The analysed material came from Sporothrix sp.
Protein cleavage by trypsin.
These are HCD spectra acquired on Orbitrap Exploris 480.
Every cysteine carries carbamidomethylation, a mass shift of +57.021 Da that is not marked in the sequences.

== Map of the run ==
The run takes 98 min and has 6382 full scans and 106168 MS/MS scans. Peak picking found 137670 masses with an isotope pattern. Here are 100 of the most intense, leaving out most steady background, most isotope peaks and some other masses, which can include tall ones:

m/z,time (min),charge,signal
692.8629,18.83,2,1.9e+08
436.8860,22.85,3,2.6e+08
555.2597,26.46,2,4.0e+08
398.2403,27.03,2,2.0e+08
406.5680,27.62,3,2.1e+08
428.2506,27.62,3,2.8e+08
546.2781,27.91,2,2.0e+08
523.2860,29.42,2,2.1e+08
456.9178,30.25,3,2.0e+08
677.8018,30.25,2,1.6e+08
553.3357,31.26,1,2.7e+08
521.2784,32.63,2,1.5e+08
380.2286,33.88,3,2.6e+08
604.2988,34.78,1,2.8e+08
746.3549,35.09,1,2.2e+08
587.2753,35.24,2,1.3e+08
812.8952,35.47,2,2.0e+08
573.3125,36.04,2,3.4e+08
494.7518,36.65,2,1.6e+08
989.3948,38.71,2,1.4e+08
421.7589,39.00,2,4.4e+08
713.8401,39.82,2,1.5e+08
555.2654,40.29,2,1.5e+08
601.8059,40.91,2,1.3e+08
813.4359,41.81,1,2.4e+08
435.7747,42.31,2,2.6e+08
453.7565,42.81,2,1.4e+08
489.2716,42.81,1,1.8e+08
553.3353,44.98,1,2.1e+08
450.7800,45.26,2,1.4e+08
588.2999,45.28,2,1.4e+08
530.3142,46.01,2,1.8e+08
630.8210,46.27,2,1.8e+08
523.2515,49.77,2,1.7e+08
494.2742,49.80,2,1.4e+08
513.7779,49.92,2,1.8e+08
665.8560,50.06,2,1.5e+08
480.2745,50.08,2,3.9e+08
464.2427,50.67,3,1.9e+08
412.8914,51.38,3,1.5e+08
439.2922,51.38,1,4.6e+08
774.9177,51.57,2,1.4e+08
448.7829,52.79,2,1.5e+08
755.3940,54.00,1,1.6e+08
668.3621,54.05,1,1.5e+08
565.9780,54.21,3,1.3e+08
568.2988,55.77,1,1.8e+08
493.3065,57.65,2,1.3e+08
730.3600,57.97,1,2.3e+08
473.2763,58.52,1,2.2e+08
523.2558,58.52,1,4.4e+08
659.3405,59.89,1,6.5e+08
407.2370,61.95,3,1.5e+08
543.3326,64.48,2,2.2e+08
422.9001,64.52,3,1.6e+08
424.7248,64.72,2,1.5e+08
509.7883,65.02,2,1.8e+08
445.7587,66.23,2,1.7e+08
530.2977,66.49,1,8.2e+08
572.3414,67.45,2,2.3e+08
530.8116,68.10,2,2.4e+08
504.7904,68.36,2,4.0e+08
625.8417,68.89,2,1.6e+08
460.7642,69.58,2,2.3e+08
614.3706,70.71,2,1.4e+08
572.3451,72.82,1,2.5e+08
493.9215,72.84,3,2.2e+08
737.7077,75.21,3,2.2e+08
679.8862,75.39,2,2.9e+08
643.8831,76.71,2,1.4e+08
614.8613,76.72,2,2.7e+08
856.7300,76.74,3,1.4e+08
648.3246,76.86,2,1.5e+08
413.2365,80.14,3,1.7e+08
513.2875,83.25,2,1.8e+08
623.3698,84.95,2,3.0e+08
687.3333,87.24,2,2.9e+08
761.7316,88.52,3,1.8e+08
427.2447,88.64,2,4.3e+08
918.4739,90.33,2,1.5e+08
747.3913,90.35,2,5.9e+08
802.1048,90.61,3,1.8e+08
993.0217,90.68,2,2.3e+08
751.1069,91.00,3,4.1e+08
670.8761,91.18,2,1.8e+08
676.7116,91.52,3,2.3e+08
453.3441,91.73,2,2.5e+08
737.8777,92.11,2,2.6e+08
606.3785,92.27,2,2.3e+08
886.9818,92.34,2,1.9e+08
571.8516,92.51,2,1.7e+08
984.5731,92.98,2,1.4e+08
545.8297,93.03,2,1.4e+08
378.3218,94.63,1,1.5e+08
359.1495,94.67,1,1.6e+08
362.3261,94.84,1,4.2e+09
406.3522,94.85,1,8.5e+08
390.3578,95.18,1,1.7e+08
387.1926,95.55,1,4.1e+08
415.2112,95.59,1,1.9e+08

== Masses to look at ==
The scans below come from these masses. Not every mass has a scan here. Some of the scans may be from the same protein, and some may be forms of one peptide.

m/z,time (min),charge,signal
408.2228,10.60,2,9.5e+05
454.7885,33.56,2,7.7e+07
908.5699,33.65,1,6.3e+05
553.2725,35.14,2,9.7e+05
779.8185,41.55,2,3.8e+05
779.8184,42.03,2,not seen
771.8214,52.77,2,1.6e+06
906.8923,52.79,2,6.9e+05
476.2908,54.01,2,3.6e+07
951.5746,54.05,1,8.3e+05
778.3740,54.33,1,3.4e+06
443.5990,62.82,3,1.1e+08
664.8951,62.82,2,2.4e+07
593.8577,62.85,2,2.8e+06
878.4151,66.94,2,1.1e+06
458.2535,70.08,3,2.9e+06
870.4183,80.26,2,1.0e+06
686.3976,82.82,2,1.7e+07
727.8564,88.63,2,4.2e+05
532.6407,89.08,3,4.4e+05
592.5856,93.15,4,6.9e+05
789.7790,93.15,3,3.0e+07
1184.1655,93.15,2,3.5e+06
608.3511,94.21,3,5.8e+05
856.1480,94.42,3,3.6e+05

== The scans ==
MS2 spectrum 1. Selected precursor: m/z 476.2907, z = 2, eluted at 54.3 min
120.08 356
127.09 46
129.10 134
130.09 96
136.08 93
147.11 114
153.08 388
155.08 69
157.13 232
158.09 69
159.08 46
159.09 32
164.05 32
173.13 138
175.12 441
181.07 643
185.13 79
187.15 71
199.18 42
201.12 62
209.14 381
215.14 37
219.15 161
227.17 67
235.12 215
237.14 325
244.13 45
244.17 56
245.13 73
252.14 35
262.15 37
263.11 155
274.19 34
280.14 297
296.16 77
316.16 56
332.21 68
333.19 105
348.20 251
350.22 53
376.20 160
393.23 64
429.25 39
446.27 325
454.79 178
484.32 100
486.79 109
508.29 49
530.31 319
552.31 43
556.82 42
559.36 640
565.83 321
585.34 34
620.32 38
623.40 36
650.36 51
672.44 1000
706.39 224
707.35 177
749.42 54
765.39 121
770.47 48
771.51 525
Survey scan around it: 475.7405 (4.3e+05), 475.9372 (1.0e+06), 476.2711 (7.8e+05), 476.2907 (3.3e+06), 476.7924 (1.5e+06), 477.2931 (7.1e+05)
Annotation:
153.08	a1
157.13	internal-LA-CO
158.09	y1-NH3
159.08	internal-AS
175.12	y1
181.07	b1
185.13	internal-LA
199.18	internal-LI-CO
227.17	internal-LI
245.13	y2-NH3
252.14	a2
262.15	y2
280.14	b2
316.16	y3-NH3
333.19	y3
393.23	b3
429.25	y4-NH3
446.27	y4
559.36	y5
672.44	y6
771.51	y7
First choice: [+43.0058]-HVLILASR
Assignment confidence: 0.90
Source protein: 40S ribosomal protein S7 (RPS7A, A0ABP0D1S8, Sporothrix eucalyptigena)

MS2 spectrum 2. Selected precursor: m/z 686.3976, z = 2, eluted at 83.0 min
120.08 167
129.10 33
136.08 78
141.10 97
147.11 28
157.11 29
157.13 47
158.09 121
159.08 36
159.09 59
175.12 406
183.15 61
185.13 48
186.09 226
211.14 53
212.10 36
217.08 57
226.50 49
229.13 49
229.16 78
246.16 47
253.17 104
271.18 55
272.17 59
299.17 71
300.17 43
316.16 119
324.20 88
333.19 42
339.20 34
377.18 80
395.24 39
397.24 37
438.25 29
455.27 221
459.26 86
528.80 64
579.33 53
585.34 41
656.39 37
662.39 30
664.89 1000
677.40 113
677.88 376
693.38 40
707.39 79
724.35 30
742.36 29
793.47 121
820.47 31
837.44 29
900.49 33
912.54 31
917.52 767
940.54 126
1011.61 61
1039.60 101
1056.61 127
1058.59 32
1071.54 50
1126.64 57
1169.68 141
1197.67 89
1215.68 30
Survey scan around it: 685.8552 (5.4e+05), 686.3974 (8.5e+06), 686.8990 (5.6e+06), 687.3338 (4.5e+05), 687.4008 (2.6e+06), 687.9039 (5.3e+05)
Annotation:
120.08	imm(F)
157.11	y1-H2O
157.13	internal-AL-CO
158.09	a2
159.08	internal-SA
175.12	y1
183.15	internal-PL-CO
185.13	internal-AL
186.09	b2
211.14	internal-PL
229.13	y2-NH3
246.16	y2
271.18	a3
299.17	b3
316.16	y3-NH3
324.20	b6-H2O 2+
333.19	y3
339.20	internal-PLQ
397.24	b7 2+
438.25	b4-NH3
455.27	b4
459.26	y8 2+
528.80	y9-NH3 2+
579.33	y5
585.34	y10-NH3 2+
677.40	parent-H2O 2+
677.88	parent-NH3 2+
707.39	y6
793.47	b7
820.47	y7
900.49	y8-NH3
912.54	a8
917.52	y8
940.54	b8
1011.61	a9
1039.60	b9
1056.61	y9-NH3
1126.64	b10
1169.68	y10-NH3
1197.67	b11
First choice: [+43.0058]-AALRPLQFVSAR
Assignment confidence: 0.85
Lower-ranked matches: other (prob. 0.15)
Source protein: 40S ribosomal protein S7 (RPS7A, A0ABP0D1S8, Sporothrix eucalyptigena)

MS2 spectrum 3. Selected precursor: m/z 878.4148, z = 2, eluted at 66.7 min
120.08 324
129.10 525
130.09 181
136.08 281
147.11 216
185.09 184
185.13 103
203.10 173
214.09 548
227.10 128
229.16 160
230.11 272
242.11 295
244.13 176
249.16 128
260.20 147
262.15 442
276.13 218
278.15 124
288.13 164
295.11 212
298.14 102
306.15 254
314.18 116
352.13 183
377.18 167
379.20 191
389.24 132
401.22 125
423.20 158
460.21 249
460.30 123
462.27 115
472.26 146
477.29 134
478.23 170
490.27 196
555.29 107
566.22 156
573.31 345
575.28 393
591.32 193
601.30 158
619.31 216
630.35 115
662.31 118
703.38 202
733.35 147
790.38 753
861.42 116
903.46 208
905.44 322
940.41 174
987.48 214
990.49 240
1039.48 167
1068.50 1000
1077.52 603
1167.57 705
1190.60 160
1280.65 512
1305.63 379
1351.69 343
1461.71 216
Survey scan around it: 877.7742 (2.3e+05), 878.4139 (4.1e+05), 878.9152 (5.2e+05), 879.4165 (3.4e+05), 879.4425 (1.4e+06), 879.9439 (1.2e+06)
Annotation:
120.08	imm(F)
262.15	y2
288.13	b3-CH4SO
295.11	b2
352.13	b3
377.18	y3
460.21	y4-H2O
478.23	y4
566.22	b5
575.28	y5
733.35	y7
790.38	y8
903.46	y9
990.49	y10
1077.52	y11
1190.60	y12
1305.63	y13
1461.71	y15
First choice: FM[+15.9949]GVDISSIGGTPTDSR
Assignment confidence: 0.99
Source protein: Pheromone-processing carboxypeptidase KEX1 (KEX1, A0ABP0B6U4, Sporothrix eucalyptigena)

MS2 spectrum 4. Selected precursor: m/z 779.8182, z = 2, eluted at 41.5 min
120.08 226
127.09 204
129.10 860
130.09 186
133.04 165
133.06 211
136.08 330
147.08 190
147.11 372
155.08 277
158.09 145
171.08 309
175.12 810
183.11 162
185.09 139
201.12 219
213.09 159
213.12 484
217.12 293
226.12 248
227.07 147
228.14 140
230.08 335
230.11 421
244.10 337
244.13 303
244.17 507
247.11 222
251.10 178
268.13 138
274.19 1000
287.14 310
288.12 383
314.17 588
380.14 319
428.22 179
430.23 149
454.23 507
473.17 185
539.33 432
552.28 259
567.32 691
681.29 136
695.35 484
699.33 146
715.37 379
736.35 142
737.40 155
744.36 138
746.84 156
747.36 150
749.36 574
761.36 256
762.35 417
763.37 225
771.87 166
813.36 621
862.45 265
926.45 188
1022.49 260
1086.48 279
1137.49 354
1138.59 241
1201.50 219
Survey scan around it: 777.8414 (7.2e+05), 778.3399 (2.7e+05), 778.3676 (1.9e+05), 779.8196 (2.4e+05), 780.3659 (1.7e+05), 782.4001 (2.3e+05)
Annotation:
133.04	imm(C(cam))
136.08	imm(Y)
158.09	y1-NH3
175.12	y1
230.08	b2
274.19	y2
473.17	b4
552.28	y4
749.36	y6-CH4SO
813.36	y6
926.45	y7
1086.48	y8
1201.50	y9
First choice: NDQDCINM[+15.9949]YDVR
Assignment confidence: 0.99
Source protein: Pheromone-processing carboxypeptidase KEX1 (KEX1, A0ABP0B6U4, Sporothrix eucalyptigena)

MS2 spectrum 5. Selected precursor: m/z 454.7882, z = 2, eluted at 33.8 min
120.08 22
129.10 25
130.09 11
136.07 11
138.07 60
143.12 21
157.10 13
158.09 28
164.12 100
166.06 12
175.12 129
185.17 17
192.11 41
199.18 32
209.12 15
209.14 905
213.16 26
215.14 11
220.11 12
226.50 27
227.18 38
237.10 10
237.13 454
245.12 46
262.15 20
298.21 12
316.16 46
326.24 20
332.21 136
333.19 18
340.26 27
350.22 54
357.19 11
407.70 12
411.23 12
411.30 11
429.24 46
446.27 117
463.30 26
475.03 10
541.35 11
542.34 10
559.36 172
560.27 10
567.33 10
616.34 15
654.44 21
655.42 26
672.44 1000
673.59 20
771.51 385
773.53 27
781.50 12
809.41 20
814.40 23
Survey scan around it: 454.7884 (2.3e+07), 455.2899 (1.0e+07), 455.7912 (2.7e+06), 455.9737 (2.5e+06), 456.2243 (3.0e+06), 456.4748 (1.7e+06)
Against scan 1, this peptide measures about 43.00 Da lighter. The peaks in common include that scan's y1, y2, y3, y4, y5, y6 and y7. Shifted by that mass: scan 1's b2 to 237.13, b3 to 350.22.
Annotation:
158.09	y1-NH3
175.12	y1
185.17	internal-VL-CO
199.18	internal-LI-CO
209.14	a2
213.16	internal-VL
227.18	internal-LI
237.13	b2
245.12	y2-NH3
262.15	y2
298.21	internal-ILA
316.16	y3-NH3
326.24	internal-VLI
332.21	b3-H2O
333.19	y3
340.26	internal-LIL
350.22	b3
429.24	y4-NH3
446.27	y4
463.30	b4
541.35	y5-H2O
542.34	y5-NH3
559.36	y5
654.44	y6-H2O
672.44	y6
771.51	y7
First choice: HVLILASR
Assignment confidence: 0.99
Source protein: 40S ribosomal protein S7 (RPS7A, A0ABP0D1S8, Sporothrix eucalyptigena)

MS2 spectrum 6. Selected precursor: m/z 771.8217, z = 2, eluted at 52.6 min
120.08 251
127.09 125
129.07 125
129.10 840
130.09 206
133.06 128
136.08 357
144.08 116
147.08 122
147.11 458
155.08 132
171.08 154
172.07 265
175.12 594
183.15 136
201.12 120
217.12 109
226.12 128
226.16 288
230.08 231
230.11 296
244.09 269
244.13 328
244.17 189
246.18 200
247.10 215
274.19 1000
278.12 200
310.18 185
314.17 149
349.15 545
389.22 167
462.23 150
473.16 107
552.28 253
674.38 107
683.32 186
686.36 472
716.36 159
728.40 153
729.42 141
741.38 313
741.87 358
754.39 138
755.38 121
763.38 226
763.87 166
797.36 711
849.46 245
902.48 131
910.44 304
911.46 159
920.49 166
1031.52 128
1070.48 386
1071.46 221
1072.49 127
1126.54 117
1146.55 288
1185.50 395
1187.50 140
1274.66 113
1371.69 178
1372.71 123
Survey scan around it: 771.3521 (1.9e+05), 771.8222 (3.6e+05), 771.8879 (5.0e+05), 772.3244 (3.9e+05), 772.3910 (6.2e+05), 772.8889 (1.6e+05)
Against scan 4, the neutral mass is about 15.99 Da lighter. Shared peaks include scan 4's b2, b4, y1, y2 and y4. Shifted by that mass: that scan's y6 to 797.36, y7 to 910.44, y8 to 1070.48, y9 to 1185.50.
Annotation:
136.08	imm(Y)
175.12	y1
230.08	b2
274.19	y2
389.22	y3
473.16	b4
552.28	y4
683.32	y5
797.36	y6
910.44	y7
1070.48	y8
1185.50	y9
First choice: NDQDCINMYDVR
Assignment confidence: 0.99
Source protein: Pheromone-processing carboxypeptidase KEX1 (KEX1, A0ABP0B6U4, Sporothrix eucalyptigena)

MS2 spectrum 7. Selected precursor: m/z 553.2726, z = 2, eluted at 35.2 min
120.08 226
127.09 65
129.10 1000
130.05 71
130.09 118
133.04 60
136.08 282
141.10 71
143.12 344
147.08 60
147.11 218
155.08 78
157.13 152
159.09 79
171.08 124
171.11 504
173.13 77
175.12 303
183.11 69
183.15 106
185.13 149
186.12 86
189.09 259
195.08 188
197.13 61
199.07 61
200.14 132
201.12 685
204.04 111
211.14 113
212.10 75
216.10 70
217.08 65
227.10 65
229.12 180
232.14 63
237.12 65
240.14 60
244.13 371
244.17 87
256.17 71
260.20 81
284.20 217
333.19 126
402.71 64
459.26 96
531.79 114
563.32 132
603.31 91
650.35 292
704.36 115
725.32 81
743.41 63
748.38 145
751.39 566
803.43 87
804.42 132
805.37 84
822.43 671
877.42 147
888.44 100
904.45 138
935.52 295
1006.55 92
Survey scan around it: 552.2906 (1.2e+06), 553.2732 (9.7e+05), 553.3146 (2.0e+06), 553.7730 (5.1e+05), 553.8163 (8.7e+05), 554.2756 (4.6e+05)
Annotation:
129.10	y1-H2O
130.09	y1-NH3
147.11	y1
201.12	a2
229.12	b2
260.20	y2
748.38	y7
877.42	y8
First choice: DLESNTADLK
Assignment confidence: 0.70
Lower-ranked matches: other (prob. 0.30)
Source protein: 40S ribosomal protein S7 (RPS7A, A0ABP0D1S8, Sporothrix eucalyptigena), if the peptide is right

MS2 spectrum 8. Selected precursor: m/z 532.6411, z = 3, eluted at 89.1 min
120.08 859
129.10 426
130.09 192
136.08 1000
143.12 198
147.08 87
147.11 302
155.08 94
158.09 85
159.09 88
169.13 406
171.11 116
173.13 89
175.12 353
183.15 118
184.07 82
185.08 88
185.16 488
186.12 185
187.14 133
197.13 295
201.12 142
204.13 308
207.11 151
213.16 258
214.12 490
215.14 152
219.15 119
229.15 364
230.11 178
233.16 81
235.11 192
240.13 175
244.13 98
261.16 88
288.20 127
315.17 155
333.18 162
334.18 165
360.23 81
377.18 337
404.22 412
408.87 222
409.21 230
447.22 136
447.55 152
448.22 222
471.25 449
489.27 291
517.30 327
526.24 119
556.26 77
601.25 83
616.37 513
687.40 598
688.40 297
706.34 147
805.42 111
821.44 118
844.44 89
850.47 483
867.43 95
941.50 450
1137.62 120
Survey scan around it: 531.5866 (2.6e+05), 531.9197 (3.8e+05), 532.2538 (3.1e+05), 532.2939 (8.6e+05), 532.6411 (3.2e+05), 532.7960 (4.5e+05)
Annotation:
120.08	imm(F)
158.09	y1-NH3
175.12	y1
185.16	a2
213.16	b2
360.23	b3
471.25	y8 2+
844.44	y7
941.50	y8
1137.62	y10
First choice: VIFVPVPSLQGFHR
Assignment confidence: 0.80
Lower-ranked matches: other (prob. 0.20)
Source protein: 40S ribosomal protein S7 (RPS7A, A0ABP0D1S8, Sporothrix eucalyptigena), if the peptide is right

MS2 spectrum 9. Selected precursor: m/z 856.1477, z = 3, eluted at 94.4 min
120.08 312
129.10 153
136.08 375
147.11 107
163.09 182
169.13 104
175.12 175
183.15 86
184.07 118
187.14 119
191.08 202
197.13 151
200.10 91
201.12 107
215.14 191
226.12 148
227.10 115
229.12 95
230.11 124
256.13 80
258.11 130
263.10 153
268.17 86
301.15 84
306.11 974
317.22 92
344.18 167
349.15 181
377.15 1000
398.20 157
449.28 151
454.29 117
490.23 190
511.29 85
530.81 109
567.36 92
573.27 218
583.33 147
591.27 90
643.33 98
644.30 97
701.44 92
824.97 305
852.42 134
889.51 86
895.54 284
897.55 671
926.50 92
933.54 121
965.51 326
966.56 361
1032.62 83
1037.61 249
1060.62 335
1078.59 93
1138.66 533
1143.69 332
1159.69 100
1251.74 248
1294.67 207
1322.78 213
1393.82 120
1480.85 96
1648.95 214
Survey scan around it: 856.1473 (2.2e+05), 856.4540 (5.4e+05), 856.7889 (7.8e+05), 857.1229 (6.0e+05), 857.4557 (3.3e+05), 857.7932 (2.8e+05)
Annotation: none
First choice: no peptide assigned

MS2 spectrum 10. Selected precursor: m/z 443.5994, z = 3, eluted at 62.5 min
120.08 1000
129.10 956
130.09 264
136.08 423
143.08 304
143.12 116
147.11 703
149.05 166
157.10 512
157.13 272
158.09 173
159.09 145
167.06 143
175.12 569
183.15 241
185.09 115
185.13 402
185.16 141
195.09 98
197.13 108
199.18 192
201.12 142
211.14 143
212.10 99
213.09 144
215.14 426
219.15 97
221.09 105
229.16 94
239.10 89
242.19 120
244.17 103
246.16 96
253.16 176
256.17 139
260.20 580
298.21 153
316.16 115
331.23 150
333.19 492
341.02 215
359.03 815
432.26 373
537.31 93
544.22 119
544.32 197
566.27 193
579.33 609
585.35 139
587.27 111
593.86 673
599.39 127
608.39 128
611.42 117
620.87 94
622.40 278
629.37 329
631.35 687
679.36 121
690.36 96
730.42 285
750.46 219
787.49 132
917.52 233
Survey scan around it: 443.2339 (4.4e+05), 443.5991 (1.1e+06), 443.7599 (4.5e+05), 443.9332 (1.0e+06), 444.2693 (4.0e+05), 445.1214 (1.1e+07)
Compared with scan 2, the neutral mass is about 43.00 Da lighter. Recurring here: that scan's y1, y2, y3, y5 and y8. Moved by the same mass: scan 2's b2 to 143.08, b3 to 256.17, b7 to 750.46.
Annotation:
120.08	imm(F)
143.08	b2
158.09	y1-NH3
175.12	y1
246.16	y2
256.17	b3
316.16	y3-NH3
333.19	y3
432.26	y4
537.31	y9 2+
579.33	y5
593.86	y10 2+
620.87	y11-NH3 2+
622.40	b6
629.37	y11 2+
690.36	y6-NH3
750.46	b7
917.52	y8
First choice: AALRPLQFVSAR
Assignment confidence: 0.99
Source protein: 40S ribosomal protein S7 (RPS7A, A0ABP0D1S8, Sporothrix eucalyptigena)

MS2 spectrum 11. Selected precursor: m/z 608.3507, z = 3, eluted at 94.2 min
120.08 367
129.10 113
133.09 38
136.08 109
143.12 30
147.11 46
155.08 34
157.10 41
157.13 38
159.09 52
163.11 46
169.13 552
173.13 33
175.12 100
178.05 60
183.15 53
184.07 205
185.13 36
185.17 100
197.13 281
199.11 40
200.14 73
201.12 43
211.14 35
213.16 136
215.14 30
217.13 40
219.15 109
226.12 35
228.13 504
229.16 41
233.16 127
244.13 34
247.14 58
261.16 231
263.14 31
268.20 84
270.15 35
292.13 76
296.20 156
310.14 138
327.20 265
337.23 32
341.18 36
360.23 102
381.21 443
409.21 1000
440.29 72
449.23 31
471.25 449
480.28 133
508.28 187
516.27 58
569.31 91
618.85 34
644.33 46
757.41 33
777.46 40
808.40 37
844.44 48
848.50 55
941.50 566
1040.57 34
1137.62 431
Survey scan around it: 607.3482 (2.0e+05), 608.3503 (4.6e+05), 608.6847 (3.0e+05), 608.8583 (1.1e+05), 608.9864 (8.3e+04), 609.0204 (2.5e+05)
Annotation:
120.08	imm(F)
175.12	y1
200.14	a2
228.13	b2
296.20	internal-VPV
327.20	b3
360.23	internal-VIF
381.21	internal-PVPS
440.29	b4
471.25	y8 2+
516.27	y4
569.31	y10 2+
618.85	y11 2+
644.33	y5
757.41	y6
844.44	y7
941.50	y8
1040.57	y9
1137.62	y10
First choice: [+43.0058]-AIVIFVPVPSLQGFHR
Assignment confidence: 0.80
Lower-ranked matches: other (prob. 0.20)
Source protein: 40S ribosomal protein S7 (RPS7A, A0ABP0D1S8, Sporothrix eucalyptigena), if the peptide is right

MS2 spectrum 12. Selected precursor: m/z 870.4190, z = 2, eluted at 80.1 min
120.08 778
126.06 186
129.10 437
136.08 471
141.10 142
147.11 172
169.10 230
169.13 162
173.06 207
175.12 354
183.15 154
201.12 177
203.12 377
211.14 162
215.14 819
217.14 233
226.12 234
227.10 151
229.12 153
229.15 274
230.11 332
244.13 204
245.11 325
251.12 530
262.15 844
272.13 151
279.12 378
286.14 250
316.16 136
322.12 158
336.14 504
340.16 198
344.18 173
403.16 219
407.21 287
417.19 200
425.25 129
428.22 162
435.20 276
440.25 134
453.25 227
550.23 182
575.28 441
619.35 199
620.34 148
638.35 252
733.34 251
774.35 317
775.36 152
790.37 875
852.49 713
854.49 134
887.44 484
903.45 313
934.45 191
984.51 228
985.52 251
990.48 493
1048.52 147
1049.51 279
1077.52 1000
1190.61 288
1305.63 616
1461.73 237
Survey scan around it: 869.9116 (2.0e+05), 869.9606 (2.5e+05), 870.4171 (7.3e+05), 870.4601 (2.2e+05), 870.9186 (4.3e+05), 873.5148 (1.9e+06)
Compared with scan 3, this peptide measures about 15.99 Da lighter. Recurring here: that scan's y7, y8, y9, y10, y11, y12, y13 and y15. Moved by the same mass: scan 3's b2 to 279.12, b3 to 336.14, b5 to 550.23.
Annotation:
120.08	imm(F)
175.12	y1
201.12	internal-IS
229.12	internal-DI
251.12	a2
262.15	y2
272.13	internal-GVD
279.12	b2
336.14	b3
403.16	internal-MGVD
417.19	b4-H2O
550.23	b5
575.28	y5
733.34	y7
790.37	y8
903.45	y9
990.48	y10
1077.52	y11
1190.61	y12
1305.63	y13
1461.73	y15
First choice: FMGVDISSIGGTPTDSR
Assignment confidence: 0.99
Source protein: Pheromone-processing carboxypeptidase KEX1 (KEX1, A0ABP0B6U4, Sporothrix eucalyptigena)

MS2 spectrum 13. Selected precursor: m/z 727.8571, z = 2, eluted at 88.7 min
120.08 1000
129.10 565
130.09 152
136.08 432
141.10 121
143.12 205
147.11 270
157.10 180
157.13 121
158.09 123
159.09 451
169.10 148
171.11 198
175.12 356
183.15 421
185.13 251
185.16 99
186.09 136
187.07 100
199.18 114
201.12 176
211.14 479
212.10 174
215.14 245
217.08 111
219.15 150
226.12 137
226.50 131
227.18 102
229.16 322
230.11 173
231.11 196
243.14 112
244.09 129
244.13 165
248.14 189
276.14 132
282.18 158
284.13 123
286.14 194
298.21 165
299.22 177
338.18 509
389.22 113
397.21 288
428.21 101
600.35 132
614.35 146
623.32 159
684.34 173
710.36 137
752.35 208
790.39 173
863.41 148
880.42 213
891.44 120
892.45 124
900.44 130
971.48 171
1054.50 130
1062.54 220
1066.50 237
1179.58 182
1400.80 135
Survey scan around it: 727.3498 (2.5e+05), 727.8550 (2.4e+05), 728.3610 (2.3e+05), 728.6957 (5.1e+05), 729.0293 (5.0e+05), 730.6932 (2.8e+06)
Annotation:
120.08	imm(F)
136.08	imm(Y)
158.09	y1-NH3
159.09	imm(W)
175.12	y1
248.14	a2
276.14	b2
338.18	y2
389.22	b3
428.21	internal-QEGL
623.32	y5
880.42	y7
1066.50	y8
1179.58	y9
First choice: QFLWQEGLDYR
Assignment confidence: 0.99
Source protein: Probable Xaa-Pro aminopeptidase P (SEUCBS140593_003509, A0ABP0BFR2, Sporothrix eucalyptigena)
Apparently also in the isolation window: VGEIYTPWSSWK/2 at m/z 726.86, with y1 147.11, b2 157.10, b3 286.14, y6 790.39, y7 891.44, y8 1054.50

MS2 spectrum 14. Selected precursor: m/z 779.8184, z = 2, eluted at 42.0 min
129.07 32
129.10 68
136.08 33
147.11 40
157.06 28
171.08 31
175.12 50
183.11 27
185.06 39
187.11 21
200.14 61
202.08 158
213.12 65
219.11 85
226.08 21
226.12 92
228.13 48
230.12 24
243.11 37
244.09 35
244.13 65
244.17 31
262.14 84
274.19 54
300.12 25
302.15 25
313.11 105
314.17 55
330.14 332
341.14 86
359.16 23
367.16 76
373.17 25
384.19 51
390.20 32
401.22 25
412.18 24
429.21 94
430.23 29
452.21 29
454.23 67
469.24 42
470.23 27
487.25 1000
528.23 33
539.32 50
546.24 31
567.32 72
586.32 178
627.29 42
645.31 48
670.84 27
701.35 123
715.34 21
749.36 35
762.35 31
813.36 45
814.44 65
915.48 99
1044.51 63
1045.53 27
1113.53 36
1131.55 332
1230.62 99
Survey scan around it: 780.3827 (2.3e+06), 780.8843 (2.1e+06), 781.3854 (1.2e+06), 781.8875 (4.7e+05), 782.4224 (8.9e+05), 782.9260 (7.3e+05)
Annotation:
136.08	imm(Y)
175.12	y1
202.08	a2
274.19	y2
330.14	a3
749.36	y6-CH4SO
813.36	y6
First choice: NDQDCINM[+15.9949]YDVR
Assignment confidence: 0.25
Lower-ranked matches: other (prob. 0.75)
Source protein: Pheromone-processing carboxypeptidase KEX1 (KEX1, A0ABP0B6U4, Sporothrix eucalyptigena), if the peptide is right

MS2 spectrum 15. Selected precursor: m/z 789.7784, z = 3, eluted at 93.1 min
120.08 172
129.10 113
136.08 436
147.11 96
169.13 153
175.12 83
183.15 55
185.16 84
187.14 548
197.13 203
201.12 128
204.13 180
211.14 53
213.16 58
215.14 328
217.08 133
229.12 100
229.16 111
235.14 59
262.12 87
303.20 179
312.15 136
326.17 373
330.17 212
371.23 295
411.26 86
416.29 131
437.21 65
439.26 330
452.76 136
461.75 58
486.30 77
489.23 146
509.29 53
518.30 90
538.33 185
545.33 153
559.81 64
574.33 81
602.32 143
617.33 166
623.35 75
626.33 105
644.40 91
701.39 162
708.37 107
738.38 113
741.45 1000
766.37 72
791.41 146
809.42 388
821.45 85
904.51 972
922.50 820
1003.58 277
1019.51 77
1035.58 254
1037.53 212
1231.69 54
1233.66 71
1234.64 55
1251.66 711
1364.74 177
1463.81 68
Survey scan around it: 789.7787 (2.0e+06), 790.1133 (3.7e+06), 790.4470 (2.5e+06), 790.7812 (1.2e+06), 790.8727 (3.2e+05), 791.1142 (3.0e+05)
Annotation:
129.10	y1-H2O
136.08	imm(Y)
147.11	y1
185.16	internal-LV-CO
187.14	a2
197.13	b2-H2O
201.12	internal-DL-CO
204.13	y2
213.16	internal-LV
215.14	b2
217.08	internal-TD
229.12	internal-DL
303.20	y3
312.15	internal-LTD-H2O
326.17	internal-PVE
330.17	internal-LTD
371.23	y7 2+
416.29	y4
437.21	internal-HDAI
439.26	internal-PVEI
452.76	y8 2+
461.75	b9 2+
486.30	b5
489.23	internal-YPVE
509.29	b10-H2O 2+
518.30	b10 2+
538.33	internal-PVEIV
545.33	y5
559.81	b11-H2O 2+
617.33	b12-H2O 2+
623.35	b6
626.33	b12 2+
644.40	y6
738.38	b7
741.45	y7
791.41	b8-H2O
809.42	b8
904.51	y8
922.50	b9
1003.58	y9
1035.58	b10
1231.69	y11
1233.66	b12-H2O
1251.66	b12
1364.74	b13
1463.81	b14
First choice: TLTAVHDAILTDLVYPVEIVGK
Assignment confidence: 0.99
Source protein: 40S ribosomal protein S7 (RPS7A, A0ABP0D1S8, Sporothrix eucalyptigena)

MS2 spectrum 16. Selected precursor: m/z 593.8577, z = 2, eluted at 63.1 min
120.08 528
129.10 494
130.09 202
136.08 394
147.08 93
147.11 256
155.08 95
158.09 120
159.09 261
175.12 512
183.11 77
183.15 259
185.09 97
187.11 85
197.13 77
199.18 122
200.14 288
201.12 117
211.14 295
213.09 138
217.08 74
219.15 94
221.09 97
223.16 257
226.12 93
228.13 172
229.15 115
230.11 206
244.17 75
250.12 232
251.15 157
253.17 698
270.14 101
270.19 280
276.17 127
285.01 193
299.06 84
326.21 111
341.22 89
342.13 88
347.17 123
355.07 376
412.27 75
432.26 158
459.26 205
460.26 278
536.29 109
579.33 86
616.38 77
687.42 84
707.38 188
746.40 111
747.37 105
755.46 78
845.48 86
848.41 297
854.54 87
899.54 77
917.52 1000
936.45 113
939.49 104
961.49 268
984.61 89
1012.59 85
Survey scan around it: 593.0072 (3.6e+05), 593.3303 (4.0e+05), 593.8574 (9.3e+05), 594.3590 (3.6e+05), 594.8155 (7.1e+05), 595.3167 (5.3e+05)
Compared with scan 10, the neutral mass is about 142.08 Da lighter. The peaks in common include scan 10's y1, y4, y5 and y8.
Annotation:
120.08	imm(F)
158.09	y1-NH3
175.12	y1
253.17	b2-NH3
270.19	b2
432.26	y4
459.26	y8 2+
579.33	y5
707.38	y6
755.46	b6
917.52	y8
1012.59	b9
First choice: LRPLQFVSAR
Assignment confidence: 0.99
Source protein: 40S ribosomal protein S7 (RPS7A, A0ABP0D1S8, Sporothrix eucalyptigena)

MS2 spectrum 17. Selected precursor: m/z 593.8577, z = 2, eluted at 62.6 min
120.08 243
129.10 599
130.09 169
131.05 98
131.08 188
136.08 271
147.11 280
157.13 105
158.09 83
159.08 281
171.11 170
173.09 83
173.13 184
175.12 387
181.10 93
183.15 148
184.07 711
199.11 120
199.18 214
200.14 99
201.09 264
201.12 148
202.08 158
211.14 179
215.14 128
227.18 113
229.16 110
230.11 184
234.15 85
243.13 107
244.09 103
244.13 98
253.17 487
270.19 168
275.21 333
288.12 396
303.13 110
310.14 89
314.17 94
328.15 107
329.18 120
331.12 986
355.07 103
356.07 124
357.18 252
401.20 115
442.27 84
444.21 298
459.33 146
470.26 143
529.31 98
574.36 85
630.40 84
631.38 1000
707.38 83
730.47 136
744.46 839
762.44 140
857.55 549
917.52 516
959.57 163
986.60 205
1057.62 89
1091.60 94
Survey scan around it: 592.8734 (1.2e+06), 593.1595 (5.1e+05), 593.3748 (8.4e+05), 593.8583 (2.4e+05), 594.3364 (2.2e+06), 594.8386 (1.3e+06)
The same precursor as scan 16. Recurring here: that scan's b2, y1, y6 and y8.
Annotation:
120.08	imm(F)
158.09	y1-NH3
175.12	y1
253.17	b2-NH3
270.19	b2
707.38	y6
917.52	y8
First choice: LRPLQFVSAR
Assignment confidence: 0.50
Lower-ranked matches: other (prob. 0.50)
Source protein: 40S ribosomal protein S7 (RPS7A, A0ABP0D1S8, Sporothrix eucalyptigena), if the peptide is right

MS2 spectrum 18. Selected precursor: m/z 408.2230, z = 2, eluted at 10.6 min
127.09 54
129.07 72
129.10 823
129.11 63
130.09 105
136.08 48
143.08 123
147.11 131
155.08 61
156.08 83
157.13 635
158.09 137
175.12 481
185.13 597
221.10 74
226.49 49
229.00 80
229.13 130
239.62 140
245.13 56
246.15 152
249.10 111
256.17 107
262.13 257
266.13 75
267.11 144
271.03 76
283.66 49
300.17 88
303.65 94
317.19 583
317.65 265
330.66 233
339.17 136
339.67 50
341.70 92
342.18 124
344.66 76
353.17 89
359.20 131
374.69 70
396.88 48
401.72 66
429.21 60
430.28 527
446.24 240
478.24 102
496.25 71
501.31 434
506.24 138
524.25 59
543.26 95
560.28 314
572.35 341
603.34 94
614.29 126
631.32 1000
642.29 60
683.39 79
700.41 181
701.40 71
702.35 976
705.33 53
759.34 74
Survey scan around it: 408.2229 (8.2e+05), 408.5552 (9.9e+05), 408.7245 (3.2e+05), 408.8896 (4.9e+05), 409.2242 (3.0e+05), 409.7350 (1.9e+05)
Annotation:
129.11	imm(R)
143.08	internal-AA
157.13	a2
158.09	y1-NH3
175.12	y1
185.13	b2
256.17	b3
342.18	y3-NH3
359.20	y3
429.21	y4-NH3
446.24	y4
543.26	y5-NH3
560.28	y5
614.29	y6-NH3
631.32	y6
702.35	y7
First choice: IAANSPSR
Assignment confidence: 0.99
Source protein: 40S ribosomal protein S7 (RPS7A, A0ABP0D1S8, Sporothrix eucalyptigena)

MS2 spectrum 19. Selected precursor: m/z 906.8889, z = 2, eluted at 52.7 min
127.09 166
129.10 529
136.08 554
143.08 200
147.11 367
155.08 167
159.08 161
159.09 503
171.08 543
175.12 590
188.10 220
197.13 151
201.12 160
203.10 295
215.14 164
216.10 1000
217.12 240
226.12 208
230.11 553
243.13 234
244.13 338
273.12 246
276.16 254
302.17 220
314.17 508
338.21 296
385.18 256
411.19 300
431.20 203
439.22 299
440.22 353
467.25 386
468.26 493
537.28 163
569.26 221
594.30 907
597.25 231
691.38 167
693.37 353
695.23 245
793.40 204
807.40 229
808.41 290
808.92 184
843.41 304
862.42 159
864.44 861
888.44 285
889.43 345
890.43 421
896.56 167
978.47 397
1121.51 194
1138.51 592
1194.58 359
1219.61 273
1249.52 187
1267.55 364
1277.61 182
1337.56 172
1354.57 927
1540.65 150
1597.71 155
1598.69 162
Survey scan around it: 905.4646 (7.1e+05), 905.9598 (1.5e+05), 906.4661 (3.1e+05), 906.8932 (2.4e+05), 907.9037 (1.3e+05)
Annotation:
159.09	imm(W)
175.12	y1
188.10	a2
216.10	b2
273.12	b3
385.18	internal-NGNV
537.28	y4
594.30	y5
693.37	y6
807.40	y7
864.44	y8
978.47	y9
1138.51	y10
1249.52	y11-H2O
1267.55	y11
1337.56	y12-NH3
1354.57	y12
1540.65	y13
First choice: NTGWSECNGNVGSQFR
Assignment confidence: 0.99
Source protein: Pheromone-processing carboxypeptidase KEX1 (KEX1, A0ABP0B6U4, Sporothrix eucalyptigena)

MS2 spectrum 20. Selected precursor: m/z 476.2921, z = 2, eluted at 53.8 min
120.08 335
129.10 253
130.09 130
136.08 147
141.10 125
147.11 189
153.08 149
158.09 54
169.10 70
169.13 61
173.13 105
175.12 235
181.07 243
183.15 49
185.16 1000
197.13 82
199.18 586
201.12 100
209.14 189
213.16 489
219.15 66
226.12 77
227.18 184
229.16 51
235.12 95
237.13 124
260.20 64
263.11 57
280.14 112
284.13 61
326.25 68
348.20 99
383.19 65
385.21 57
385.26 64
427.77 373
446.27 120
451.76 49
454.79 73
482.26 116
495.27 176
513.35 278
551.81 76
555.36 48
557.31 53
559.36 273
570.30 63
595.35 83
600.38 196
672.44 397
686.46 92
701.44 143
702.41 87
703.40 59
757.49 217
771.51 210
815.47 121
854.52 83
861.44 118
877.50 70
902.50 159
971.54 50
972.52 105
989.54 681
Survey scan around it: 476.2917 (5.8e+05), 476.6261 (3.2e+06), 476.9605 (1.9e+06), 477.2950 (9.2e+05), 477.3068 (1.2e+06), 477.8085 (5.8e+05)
Same precursor as scan 1. Shared peaks include scan 1's b1, b2, y1, y4, y5, y6 and y7.
Annotation:
153.08	a1
158.09	y1-NH3
175.12	y1
181.07	b1
280.14	b2
446.27	y4
559.36	y5
672.44	y6
771.51	y7
First choice: [+43.0058]-HVLILASR
Assignment confidence: 0.85
Lower-ranked matches: other (prob. 0.15)
Source protein: 40S ribosomal protein S7 (RPS7A, A0ABP0D1S8, Sporothrix eucalyptigena)

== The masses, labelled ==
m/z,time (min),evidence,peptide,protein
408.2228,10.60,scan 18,IAANSPSR,RPS7A
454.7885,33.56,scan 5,HVLILASR,RPS7A
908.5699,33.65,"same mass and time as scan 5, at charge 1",HVLILASR,RPS7A
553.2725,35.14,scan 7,DLESNTADLK (uncertain),"RPS7A, if the peptide is right"
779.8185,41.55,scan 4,NDQDCINM[+15.9949]YDVR,KEX1
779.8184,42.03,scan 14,NDQDCINM[+15.9949]YDVR (only a guess),"KEX1, if the peptide is right"
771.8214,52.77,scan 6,NDQDCINMYDVR,KEX1
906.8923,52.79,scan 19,NTGWSECNGNVGSQFR,KEX1
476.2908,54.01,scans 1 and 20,[+43.0058]-HVLILASR,RPS7A
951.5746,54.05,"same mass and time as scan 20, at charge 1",[+43.0058]-HVLILASR,RPS7A
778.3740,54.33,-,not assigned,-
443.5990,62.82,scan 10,AALRPLQFVSAR,RPS7A
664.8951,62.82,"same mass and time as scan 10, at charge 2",AALRPLQFVSAR,RPS7A
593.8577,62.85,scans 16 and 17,LRPLQFVSAR,RPS7A
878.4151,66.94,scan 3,FM[+15.9949]GVDISSIGGTPTDSR,KEX1
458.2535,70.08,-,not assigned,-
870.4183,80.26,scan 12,FMGVDISSIGGTPTDSR,KEX1
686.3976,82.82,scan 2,[+43.0058]-AALRPLQFVSAR,RPS7A
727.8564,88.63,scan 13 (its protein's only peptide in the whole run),QFLWQEGLDYR,Probable Xaa-Pro aminopeptidase P (A0ABP0BFR2) (rests on one peptide)
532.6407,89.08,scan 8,VIFVPVPSLQGFHR (uncertain),"RPS7A, if the peptide is right"
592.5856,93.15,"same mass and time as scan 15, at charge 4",TLTAVHDAILTDLVYPVEIVGK,RPS7A
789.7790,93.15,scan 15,TLTAVHDAILTDLVYPVEIVGK,RPS7A
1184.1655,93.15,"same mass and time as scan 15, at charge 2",TLTAVHDAILTDLVYPVEIVGK,RPS7A
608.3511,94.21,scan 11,[+43.0058]-AIVIFVPVPSLQGFHR (uncertain),"RPS7A, if the peptide is right"
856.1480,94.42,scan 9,not assigned,-

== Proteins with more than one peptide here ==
- Scans 1, 2, 5, 10, 15, 16, 18 and 20: 5 peptides of 40S ribosomal protein S7 (RPS7A, A0ABP0D1S8, Sporothrix eucalyptigena). These scans cover residues 9-16, 42-53, 95-102 and 127-148 of its 202 residues. Scans 7, 8, 11 and 17 may belong here too.
- Scans 3, 4, 6, 12 and 19: 3 peptides of Pheromone-processing carboxypeptidase KEX1 (KEX1, A0ABP0B6U4, Sporothrix eucalyptigena). These scans cover residues 293-304, 343-358 and 465-481 of its 646 residues. Scan 14 may belong here too.